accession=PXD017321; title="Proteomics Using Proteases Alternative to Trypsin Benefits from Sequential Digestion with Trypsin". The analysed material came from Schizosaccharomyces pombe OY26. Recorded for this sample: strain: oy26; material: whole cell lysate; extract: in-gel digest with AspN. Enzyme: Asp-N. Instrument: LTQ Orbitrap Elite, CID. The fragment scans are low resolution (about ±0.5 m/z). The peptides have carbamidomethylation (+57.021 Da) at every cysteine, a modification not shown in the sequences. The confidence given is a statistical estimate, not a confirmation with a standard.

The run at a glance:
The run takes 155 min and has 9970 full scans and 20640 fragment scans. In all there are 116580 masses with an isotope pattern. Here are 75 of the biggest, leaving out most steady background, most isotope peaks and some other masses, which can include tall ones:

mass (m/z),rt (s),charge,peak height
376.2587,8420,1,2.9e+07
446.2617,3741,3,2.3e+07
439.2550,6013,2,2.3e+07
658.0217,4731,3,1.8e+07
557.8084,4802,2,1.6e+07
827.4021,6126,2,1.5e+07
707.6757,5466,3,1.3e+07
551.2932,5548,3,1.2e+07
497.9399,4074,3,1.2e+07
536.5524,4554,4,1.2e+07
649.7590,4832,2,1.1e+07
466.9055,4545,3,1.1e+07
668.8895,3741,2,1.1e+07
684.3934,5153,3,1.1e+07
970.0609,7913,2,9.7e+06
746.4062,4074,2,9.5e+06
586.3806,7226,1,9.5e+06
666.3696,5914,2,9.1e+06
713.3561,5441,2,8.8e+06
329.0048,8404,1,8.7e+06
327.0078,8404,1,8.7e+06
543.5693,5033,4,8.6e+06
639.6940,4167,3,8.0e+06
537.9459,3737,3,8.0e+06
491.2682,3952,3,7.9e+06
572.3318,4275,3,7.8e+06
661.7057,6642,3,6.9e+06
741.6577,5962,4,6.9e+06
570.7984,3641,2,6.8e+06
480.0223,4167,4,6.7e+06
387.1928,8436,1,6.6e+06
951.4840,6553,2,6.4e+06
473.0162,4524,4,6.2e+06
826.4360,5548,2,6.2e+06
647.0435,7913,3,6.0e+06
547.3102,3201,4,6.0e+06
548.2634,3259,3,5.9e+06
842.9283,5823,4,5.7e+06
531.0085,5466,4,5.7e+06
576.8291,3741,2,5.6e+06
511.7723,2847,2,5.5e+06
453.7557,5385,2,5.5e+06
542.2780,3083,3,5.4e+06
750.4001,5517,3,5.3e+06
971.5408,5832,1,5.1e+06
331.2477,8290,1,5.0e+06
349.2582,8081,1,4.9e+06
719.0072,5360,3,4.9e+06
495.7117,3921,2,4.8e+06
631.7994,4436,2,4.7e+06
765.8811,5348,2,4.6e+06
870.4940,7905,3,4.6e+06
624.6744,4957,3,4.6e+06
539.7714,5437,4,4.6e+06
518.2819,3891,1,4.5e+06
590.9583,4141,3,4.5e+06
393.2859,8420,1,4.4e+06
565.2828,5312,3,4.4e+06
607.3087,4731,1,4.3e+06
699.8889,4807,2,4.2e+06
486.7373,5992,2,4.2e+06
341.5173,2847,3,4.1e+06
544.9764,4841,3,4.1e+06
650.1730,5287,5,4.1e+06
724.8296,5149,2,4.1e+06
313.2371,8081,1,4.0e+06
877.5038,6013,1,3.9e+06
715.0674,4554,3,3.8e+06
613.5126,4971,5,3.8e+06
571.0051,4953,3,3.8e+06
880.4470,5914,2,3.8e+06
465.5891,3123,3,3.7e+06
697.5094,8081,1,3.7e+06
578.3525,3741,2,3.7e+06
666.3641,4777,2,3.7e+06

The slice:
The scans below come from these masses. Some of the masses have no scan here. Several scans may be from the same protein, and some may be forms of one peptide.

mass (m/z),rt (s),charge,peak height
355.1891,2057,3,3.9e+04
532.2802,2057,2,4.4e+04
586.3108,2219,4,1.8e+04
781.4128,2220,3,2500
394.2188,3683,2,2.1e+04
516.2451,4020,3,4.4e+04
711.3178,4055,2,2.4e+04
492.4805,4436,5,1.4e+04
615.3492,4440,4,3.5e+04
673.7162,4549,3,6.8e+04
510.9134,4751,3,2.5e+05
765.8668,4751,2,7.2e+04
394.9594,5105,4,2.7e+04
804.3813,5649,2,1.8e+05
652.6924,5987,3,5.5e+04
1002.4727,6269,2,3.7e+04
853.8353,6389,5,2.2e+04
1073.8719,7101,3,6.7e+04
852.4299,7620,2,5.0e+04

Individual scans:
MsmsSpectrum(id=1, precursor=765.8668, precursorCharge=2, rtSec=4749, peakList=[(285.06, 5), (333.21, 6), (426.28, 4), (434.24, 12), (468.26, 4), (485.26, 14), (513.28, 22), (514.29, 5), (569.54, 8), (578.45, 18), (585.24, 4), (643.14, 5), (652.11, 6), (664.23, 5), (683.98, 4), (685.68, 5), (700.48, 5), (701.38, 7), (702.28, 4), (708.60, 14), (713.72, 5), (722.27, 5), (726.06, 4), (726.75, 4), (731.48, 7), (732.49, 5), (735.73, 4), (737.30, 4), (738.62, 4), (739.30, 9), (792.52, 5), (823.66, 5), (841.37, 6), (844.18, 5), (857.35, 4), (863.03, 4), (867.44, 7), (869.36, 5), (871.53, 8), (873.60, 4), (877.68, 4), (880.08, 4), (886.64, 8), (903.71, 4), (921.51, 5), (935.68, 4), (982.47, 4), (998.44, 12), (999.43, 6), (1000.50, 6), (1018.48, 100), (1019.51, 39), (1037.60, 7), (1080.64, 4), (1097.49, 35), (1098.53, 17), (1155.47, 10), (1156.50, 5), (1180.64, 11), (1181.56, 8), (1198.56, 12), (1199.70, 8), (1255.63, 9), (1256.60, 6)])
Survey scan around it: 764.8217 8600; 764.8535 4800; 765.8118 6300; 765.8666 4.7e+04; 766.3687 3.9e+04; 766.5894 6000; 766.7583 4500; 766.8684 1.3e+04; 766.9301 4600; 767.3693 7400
What each peak is:
333.21  y3 +GKE
434.24  y4 +T
792.52  y7 +QMV
921.51  y8 +E
1018.48  y9 +P
1155.47  y10 +H
578.45  y10^2
708.60  y12^2 +LF
513.28  b4
739.30  b6 +PE
867.44  b7 +Q
998.44  b8 +M
1097.49  b9 +V
1198.56  b10 +T
1255.63  b11 +G
1000.50  y9-H2O
1180.64  b10-H2O
485.26  a4
514.29  b4 isotope
999.43  b8 isotope
1019.51  y9 isotope
1098.53  b9 isotope
1156.50  y10 isotope
1199.70  b10 isotope
1256.60  b11 isotope
Ranked matches:
1. DLFHPEQMVTGKE (confidence 99%)

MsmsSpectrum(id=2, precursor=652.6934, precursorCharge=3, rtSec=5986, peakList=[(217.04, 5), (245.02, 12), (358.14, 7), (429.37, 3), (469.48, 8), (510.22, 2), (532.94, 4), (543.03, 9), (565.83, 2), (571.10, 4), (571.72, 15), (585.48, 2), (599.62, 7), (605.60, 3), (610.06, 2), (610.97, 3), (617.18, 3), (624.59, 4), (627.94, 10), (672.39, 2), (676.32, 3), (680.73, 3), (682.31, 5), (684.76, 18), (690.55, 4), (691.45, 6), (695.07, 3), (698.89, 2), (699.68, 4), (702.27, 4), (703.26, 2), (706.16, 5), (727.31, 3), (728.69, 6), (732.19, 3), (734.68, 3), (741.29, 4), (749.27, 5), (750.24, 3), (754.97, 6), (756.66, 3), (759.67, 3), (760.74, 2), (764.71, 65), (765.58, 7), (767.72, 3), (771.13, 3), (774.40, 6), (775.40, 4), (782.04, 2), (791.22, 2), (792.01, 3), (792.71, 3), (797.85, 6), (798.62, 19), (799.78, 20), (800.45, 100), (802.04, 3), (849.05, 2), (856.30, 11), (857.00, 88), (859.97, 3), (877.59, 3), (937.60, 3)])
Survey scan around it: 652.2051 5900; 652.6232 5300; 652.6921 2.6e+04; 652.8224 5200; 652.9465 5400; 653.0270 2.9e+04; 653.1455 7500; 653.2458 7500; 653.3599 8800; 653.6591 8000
What each peak is:
937.60  y8
543.03  y9^2 +F
627.94  y11^2 +GI
684.76  y12^2 +L
764.71  y13^2 +C
800.45  y14^2 +A
857.00  y15^2 +L
571.72  y15^3
245.02  b2 +DE
358.14  b3 +L
702.27  b6 +ACL
217.04  a2
Ranked matches:
1. DELACLGIFPLKNPKQL (confidence 99%)

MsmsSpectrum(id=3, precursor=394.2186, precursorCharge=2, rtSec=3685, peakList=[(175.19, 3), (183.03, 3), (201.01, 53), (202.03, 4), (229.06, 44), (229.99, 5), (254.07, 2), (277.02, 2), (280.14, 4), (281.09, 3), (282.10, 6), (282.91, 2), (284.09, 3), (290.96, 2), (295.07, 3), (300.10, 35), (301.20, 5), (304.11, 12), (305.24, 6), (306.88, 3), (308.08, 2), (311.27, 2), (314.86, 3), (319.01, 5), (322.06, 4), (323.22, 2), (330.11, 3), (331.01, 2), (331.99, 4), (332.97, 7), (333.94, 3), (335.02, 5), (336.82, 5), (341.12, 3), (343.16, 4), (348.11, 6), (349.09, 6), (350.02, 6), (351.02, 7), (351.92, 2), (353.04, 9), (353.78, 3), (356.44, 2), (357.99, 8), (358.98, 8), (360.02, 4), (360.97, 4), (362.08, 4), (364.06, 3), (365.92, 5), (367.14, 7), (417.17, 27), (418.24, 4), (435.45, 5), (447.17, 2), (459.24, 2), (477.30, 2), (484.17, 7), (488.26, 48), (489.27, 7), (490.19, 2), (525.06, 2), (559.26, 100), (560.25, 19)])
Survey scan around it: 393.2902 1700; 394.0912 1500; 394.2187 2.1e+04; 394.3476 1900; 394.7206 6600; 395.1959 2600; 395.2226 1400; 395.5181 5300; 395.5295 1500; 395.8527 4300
What each peak is:
304.11  y2 +ER
417.17  y3 +L
488.26  y4 +A
559.26  y5 +A
229.06  b2 +DL
300.10  b3 +A
484.17  b5 +AL
282.10  b3-H2O
353.04  b4-H2O
201.01  a2
418.24  y3 isotope
489.27  y4 isotope
560.25  y5 isotope
Ranked matches:
1. DLAALER (confidence 95%)

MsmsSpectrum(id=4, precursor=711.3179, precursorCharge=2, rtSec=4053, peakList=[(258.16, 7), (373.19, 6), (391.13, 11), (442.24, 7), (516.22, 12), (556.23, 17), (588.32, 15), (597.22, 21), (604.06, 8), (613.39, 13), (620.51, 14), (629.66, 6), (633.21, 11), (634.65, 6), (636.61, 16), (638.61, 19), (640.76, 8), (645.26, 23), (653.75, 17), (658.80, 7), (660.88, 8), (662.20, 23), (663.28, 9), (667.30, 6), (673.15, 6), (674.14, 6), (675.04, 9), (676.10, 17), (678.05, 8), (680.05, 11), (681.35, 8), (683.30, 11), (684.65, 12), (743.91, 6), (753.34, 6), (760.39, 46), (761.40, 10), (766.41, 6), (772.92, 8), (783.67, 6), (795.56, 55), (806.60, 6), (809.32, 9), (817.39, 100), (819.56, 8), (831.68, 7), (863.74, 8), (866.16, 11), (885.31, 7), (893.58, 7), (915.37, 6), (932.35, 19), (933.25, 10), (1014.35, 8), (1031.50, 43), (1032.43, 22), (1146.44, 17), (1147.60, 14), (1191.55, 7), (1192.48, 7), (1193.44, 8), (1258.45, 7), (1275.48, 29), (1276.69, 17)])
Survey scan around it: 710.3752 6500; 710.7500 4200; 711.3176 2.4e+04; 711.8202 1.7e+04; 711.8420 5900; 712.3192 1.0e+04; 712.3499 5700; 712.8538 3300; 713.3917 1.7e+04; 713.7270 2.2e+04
What each peak is:
391.13  y3 +DEQ
662.20  y6 +GDV
809.32  y7 +F
866.16  y8 +G
1193.44  y11 +GRN
597.22  y11^2
653.75  y12^2 +L
442.24  b4
556.23  b5 +N
613.39  b6 +G
760.39  b7 +F
817.39  b8 +G
932.35  b9 +D
1031.50  b10 +V
516.22  b10^2
1146.44  b11 +D
1275.48  b12 +E
373.19  y3-H2O
915.37  b9-NH3
1014.35  b10-NH3
1258.45  b12-NH3
663.28  y6 isotope
761.40  b7 isotope
933.25  b9 isotope
1032.43  b10 isotope
1147.60  b11 isotope
Ranked matches:
1. DLGRNGFGDVDEQ (confidence 99%)

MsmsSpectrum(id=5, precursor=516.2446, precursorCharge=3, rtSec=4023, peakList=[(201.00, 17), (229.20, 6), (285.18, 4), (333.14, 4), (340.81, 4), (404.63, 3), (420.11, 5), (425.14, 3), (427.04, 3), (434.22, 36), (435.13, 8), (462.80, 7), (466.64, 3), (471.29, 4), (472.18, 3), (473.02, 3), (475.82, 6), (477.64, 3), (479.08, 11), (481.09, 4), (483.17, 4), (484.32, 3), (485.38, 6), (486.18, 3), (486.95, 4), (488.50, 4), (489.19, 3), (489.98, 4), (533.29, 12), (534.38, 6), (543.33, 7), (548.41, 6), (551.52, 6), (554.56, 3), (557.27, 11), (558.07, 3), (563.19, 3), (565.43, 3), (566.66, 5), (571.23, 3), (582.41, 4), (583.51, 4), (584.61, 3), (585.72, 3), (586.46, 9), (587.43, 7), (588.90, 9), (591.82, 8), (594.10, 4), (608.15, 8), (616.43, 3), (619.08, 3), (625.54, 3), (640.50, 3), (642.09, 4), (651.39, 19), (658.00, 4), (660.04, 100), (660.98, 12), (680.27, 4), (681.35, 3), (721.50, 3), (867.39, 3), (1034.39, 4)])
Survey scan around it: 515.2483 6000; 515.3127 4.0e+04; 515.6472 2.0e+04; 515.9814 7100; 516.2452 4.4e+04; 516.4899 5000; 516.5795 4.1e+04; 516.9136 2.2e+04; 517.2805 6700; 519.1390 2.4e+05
Compared with scan 1, the neutral mass is about 15.99 Da heavier. The peaks in common include that scan's b7, y3 and y4. Moved by the same mass, divided by the ion's charge: that scan's y9 to 1034.39, y10^2 to 586.46.
What each peak is:
333.14  y3 +GKE
434.22  y4 +T
533.29  y5 +V
680.27  y6 +M[Oxidation]
340.81  y6^2
1034.39  y9 +PEQ
586.46  y10^2 +H
660.04  y11^2 +F
229.20  b2 +DL
867.39  b7
557.27  b9^2 +M[Oxidation]V
608.15  b10^2 +T
201.00  a2
435.13  y4 isotope
534.38  y5 isotope
Ranked matches:
1. DLFHPEQM[Oxidation]VTGKE (confidence 99%)

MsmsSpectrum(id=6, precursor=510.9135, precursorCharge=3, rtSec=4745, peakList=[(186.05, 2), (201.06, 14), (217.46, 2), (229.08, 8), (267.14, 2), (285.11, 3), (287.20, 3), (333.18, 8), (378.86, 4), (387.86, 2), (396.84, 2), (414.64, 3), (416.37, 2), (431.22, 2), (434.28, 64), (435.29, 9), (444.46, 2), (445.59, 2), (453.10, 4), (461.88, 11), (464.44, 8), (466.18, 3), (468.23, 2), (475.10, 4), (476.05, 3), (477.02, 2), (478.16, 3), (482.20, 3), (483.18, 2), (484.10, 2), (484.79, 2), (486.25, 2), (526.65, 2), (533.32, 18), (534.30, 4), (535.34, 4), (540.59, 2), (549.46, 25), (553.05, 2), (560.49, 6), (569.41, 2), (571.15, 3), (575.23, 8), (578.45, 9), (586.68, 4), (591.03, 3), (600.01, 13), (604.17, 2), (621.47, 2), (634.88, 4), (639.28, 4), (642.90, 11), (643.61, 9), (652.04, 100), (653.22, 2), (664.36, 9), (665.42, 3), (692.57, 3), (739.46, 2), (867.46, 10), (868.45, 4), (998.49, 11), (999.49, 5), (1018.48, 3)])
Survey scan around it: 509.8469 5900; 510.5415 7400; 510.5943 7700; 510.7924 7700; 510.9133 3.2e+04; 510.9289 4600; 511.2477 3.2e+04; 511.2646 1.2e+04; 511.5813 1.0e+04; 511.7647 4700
Same neutral mass as scan 1, at another charge and at about the same time. The peaks in common include scan 1's b6, b7, b8, y3, y4, y9 and y10^2.
What each peak is:
333.18  y3 +GKE
434.28  y4 +T
533.32  y5 +V
267.14  y5^2
664.36  y6 +M
1018.48  y9 +PEQ
578.45  y10^2 +H
652.04  y11^2 +F
229.08  b2 +DL
739.46  b6
867.46  b7 +Q
998.49  b8 +M
549.46  b9^2 +V
600.01  b10^2 +T
692.57  b12^2 +GK
642.90  y11-H2O^2
201.06  a2
435.29  y4 isotope
534.30  y5 isotope
665.42  y6 isotope
868.45  b7 isotope
999.49  b8 isotope
Ranked matches:
1. DLFHPEQMVTGKE (confidence 99%)

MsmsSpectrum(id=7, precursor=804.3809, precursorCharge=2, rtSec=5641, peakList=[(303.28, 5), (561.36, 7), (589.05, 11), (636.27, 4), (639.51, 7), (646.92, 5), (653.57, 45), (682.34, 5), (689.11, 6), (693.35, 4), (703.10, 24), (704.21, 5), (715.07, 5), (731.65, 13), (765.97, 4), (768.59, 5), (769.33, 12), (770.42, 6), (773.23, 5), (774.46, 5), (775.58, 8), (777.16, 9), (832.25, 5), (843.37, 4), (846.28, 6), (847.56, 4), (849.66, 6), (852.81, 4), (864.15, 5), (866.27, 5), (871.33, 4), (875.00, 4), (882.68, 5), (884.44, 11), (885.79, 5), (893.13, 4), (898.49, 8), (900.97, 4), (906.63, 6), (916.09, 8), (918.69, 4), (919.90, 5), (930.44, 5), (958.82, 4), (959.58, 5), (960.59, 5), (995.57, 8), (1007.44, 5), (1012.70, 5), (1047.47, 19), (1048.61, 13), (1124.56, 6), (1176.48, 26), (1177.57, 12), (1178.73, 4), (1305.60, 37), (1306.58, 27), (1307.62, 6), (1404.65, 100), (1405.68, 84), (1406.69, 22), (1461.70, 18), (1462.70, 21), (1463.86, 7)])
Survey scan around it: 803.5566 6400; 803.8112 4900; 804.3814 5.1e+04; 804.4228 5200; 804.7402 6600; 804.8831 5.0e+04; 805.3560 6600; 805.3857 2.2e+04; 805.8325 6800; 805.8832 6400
What each peak is:
303.28  y3 +VGQ
561.36  y5 +EE
995.57  y8 +RDY
1124.56  y9 +E
769.33  b7
884.44  b8 +D
1047.47  b9 +Y
1176.48  b10 +E
589.05  b10^2
1305.60  b11 +E
653.57  b11^2
1404.65  b12 +V
703.10  b12^2
1461.70  b13 +G
731.65  b13^2
770.42  b7 isotope
1048.61  b9 isotope
1177.57  b10 isotope
1306.58  b11 isotope
1405.68  b12 isotope
1462.70  b13 isotope
Ranked matches:
1. DLAALERDYEEVGQ (confidence 99%)

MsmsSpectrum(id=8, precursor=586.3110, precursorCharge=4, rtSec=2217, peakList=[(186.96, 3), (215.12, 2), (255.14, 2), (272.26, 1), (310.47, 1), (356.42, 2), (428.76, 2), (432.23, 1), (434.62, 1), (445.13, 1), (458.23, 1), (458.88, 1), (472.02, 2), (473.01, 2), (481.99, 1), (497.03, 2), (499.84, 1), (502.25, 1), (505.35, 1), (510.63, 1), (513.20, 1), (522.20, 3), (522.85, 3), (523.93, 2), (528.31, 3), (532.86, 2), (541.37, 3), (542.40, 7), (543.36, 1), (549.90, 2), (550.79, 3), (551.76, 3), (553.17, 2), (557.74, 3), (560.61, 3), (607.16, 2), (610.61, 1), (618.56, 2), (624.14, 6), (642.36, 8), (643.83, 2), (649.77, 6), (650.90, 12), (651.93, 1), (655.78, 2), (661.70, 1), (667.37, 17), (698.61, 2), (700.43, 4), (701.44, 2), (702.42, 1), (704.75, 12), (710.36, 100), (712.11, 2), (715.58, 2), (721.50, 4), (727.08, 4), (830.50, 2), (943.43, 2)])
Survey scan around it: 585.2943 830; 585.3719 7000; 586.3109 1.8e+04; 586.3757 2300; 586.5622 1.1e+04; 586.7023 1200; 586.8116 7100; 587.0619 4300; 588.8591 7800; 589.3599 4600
What each peak is:
700.43  y11^2
624.14  y15^3
667.37  y16^3 +E
710.36  y17^3 +E
215.12  b2 +DV
Ranked matches:
1. DVEESRNLVQEPKHRSKKY (confidence 99%)

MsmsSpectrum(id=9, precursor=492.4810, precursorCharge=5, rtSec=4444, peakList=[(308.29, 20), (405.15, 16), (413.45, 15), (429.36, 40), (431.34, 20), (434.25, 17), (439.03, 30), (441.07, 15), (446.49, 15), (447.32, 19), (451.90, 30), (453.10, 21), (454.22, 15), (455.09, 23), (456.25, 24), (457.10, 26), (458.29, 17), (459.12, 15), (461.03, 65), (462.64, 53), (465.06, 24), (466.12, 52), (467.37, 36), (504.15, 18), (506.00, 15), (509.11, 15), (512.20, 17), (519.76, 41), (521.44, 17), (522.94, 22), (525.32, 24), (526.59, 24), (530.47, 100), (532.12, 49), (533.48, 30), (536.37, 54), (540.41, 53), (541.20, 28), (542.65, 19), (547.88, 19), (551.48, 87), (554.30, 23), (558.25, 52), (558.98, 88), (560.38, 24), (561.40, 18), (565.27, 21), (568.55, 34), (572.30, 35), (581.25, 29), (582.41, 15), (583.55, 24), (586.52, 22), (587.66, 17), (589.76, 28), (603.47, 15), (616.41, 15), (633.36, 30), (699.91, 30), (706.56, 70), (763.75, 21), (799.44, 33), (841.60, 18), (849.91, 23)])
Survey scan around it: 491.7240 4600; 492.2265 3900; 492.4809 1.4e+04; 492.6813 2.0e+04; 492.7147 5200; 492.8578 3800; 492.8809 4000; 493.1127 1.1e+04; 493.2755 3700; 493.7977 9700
What each peak is:
461.03  y5
532.12  y6 +A
633.36  y7 +T
799.44  b15^2
Ranked matches:
1. DGKIRSTIARGIEQATKTASGLGK (confidence 90%)

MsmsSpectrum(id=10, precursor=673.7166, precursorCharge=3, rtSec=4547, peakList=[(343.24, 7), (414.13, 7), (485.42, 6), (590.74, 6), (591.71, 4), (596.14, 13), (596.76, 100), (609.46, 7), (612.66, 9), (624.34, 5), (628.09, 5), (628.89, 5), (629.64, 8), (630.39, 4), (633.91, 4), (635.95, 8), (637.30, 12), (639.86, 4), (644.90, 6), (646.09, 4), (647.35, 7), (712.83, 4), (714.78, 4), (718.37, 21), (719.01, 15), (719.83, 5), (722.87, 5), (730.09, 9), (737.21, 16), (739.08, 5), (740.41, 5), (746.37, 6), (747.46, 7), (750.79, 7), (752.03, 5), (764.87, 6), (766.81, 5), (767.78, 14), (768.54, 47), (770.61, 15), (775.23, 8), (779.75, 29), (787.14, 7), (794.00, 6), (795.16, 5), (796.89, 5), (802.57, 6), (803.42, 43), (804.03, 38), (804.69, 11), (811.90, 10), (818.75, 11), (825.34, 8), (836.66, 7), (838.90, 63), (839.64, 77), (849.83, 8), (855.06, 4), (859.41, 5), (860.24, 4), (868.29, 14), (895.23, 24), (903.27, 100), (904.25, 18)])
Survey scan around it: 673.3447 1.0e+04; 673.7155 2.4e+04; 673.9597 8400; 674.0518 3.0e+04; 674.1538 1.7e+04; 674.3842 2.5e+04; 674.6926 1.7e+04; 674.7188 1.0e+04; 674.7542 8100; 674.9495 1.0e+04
What each peak is:
624.34  y10^2
718.37  y12^2 +TS
767.78  y13^2 +V
803.42  y14^2 +A
838.90  y15^2 +A
903.27  y16^2 +Q
343.24  b3 +DVQ
414.13  b4 +A
Ranked matches:
1. DVQAAVTSIKSRRTIQFV (confidence 90%)

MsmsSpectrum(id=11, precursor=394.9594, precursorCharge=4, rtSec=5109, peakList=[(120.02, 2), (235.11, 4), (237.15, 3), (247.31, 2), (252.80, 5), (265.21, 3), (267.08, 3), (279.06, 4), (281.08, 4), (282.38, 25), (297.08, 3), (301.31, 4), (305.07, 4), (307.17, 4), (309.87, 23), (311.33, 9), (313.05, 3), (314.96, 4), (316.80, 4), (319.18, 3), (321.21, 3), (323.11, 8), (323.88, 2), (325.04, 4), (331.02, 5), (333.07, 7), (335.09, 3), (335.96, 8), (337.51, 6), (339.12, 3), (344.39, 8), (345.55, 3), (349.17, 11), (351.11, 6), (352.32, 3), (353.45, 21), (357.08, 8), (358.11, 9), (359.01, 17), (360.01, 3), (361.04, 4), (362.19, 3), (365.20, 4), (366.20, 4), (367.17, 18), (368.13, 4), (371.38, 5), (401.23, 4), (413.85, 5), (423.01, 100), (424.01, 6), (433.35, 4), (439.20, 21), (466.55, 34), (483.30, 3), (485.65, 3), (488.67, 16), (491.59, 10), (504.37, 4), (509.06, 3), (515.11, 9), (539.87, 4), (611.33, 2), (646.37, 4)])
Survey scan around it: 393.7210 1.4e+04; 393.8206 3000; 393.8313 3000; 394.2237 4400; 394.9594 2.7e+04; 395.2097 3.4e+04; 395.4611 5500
What each peak is:
504.37  y4
423.01  y7^2 +PDK
282.38  y7^3
466.55  y8^2 +S
311.33  y8^3
439.20  y11^3 +HVF
646.37  b5
367.17  b6^2 +S
358.11  b6-H2O^2
120.02  Imm-F
Ranked matches:
1. DFHVFSPDKPFKL (confidence 98%)

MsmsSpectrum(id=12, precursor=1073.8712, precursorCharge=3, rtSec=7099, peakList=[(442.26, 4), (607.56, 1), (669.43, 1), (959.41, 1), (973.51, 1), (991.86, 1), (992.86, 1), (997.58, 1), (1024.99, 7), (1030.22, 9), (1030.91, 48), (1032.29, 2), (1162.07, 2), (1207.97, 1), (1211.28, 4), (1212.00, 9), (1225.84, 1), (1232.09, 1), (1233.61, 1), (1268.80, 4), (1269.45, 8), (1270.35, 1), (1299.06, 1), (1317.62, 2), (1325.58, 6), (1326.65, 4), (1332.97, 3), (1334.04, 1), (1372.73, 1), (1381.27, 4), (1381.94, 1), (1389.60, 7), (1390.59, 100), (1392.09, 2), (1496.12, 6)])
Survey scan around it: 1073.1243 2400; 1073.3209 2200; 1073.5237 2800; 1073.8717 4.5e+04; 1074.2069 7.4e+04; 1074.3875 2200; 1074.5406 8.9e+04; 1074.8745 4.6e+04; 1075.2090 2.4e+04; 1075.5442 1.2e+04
What each peak is:
442.26  y4
1211.28  b22^2
1268.80  b23^2 +D
1325.58  b24^2 +L
1389.60  b25^2 +E
1030.22  b28^3 or y28-NH3^3
Ranked matches:
1. DGFGTFFSETGQGKFVPRSIYVDLEPNVI (confidence 60%)

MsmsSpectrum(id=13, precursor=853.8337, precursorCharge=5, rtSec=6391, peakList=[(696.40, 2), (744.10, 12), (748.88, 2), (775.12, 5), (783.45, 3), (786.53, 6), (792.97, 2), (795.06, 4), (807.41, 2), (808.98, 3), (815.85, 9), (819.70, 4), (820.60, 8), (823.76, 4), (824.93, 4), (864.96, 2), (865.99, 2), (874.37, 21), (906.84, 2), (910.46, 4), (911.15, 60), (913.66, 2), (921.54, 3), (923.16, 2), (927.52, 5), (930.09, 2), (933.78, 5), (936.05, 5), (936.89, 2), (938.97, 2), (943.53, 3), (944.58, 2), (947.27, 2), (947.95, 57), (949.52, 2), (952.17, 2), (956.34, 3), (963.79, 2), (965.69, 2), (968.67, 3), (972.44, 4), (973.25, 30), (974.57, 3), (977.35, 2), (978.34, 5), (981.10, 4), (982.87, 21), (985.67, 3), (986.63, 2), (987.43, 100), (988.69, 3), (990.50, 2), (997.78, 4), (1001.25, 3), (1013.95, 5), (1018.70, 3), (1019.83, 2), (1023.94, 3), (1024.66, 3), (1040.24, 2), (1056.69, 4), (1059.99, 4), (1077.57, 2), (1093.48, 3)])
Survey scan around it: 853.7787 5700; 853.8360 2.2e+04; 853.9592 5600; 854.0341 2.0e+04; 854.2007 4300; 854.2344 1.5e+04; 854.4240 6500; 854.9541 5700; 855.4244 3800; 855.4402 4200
What each peak is:
744.10  y13^2
Ranked matches:
1. DGFGTFFSETGQGKFVPRSIYVDLEPNVIDQVRTGPYK via the M+1 peak (confidence 85%)

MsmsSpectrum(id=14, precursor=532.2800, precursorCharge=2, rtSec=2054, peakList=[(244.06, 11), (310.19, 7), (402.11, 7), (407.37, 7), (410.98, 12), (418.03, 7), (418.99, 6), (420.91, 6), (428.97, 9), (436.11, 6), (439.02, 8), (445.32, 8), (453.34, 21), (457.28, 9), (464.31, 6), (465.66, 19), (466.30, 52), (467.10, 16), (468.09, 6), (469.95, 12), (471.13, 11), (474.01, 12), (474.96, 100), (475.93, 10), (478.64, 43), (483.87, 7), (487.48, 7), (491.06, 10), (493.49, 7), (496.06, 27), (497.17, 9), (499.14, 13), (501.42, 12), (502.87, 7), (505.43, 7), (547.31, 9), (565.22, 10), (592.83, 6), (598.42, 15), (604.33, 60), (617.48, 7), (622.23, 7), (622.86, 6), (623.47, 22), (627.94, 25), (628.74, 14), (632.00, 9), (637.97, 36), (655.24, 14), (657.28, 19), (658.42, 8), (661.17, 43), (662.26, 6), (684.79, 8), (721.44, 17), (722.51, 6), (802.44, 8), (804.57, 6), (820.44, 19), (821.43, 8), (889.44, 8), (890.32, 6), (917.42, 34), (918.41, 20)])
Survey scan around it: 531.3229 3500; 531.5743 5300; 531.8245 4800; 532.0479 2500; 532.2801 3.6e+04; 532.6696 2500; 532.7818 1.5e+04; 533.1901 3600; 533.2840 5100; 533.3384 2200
What each peak is:
310.19  y2 +YK
464.31  y4 +GP
565.22  y5 +T
721.44  y6 +R
820.44  y7 +V
410.98  y7^2
474.96  y8^2 +Q
244.06  b2 +DQ
499.14  b4 +VR
657.28  b6 +TG
917.42  b8 +PY
802.44  y7-H2O
889.44  a8
658.42  b6 isotope
722.51  y6 isotope
821.43  y7 isotope
918.41  b8 isotope
Ranked matches:
1. DQVRTGPYK (confidence 99%)

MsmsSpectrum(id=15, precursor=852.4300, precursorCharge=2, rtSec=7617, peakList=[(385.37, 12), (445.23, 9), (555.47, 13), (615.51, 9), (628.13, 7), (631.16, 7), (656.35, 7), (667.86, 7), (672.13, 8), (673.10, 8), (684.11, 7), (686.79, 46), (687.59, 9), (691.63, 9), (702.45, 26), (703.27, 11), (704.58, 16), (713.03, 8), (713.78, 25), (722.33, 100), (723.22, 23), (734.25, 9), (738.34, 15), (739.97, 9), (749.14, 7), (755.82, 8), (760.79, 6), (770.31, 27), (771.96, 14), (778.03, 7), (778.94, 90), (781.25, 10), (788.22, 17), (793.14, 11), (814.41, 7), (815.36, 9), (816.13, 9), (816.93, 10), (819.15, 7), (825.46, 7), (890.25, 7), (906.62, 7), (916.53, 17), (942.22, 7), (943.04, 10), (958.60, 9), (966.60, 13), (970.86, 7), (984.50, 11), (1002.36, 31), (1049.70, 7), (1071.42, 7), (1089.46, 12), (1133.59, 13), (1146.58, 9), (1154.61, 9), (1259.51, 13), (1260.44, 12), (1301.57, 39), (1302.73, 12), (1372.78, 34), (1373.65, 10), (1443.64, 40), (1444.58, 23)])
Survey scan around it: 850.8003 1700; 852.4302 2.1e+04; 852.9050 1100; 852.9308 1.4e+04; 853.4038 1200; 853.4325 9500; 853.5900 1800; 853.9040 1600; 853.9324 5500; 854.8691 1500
What each peak is:
445.23  y4
702.45  y7 +SGL
815.36  y8 +I
916.53  y9 +T
1133.59  y11 +GC
1301.57  y13 +PA
628.13  b7
788.22  b8 +C
1002.36  b10 +TI
1089.46  b11 +S
1146.58  b12 +G
1259.51  b13 +L
1372.78  b14 +L
1443.64  b15 +A
770.31  b8-H2O
1071.42  b11-H2O
703.27  y7 isotope
1260.44  b13 isotope
1302.73  y13 isotope
1373.65  b14 isotope
1444.58  b15 isotope
Ranked matches:
1. DVSTPAGCTISGLLALE (confidence 99%)

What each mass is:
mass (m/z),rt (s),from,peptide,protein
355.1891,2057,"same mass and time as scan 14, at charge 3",DQVRTGPYK,nda2
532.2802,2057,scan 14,DQVRTGPYK,nda2
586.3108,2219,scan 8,DVEESRNLVQEPKHRSKKY,mug35
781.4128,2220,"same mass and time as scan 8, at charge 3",DVEESRNLVQEPKHRSKKY,mug35
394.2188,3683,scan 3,DLAALER,nda2 (or a close relative)
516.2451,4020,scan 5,DLFHPEQM[Oxidation]VTGKE,nda2
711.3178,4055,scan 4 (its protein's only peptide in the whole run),DLGRNGFGDVDEQ,SPCC63.14 (rests on one peptide)
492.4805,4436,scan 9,DGKIRSTIARGIEQATKTASGLGK,pro3
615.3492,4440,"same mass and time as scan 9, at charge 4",DGKIRSTIARGIEQATKTASGLGK,pro3
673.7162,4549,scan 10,DVQAAVTSIKSRRTIQFV,nda2
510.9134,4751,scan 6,DLFHPEQMVTGKE,nda2
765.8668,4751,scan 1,DLFHPEQMVTGKE,nda2
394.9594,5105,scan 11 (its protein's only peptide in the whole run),DFHVFSPDKPFKL,SPCC777.06c (rests on one peptide)
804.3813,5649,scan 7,DLAALERDYEEVGQ,nda2 (or a close relative)
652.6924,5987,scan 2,DELACLGIFPLKNPKQL,mug35
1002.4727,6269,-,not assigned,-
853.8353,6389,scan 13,DGFGTFFSETGQGKFVPRSIYVDLEPNVIDQVRTGPYK via the M+1 peak,nda2
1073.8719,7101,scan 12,DGFGTFFSETGQGKFVPRSIYVDLEPNVI (uncertain),"nda2, if the peptide is right"
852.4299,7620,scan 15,DVSTPAGCTISGLLALE,pro3

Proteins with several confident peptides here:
- Scans 1, 3, 5, 6, 7, 10, 13 and 14: 6 peptides of Tubulin alpha-1 chain (nda2, P04688). These scans cover residues 51-101, 331-348 and 428-441 of its 455 residues. 2 of the peptides could also come from a close relative. Scan 12 may belong here too.
- Scans 2 and 8: 2 peptides of Meiotically up-regulated gene 35 protein (mug35, O94435). These scans cover residues 7-23 and 163-181 of its 234 residues.
- Scans 9 and 15: 2 peptides of Pyrroline-5-carboxylate reductase (pro3, Q9P7Y7). These scans cover residues 242-282 of its 282 residues.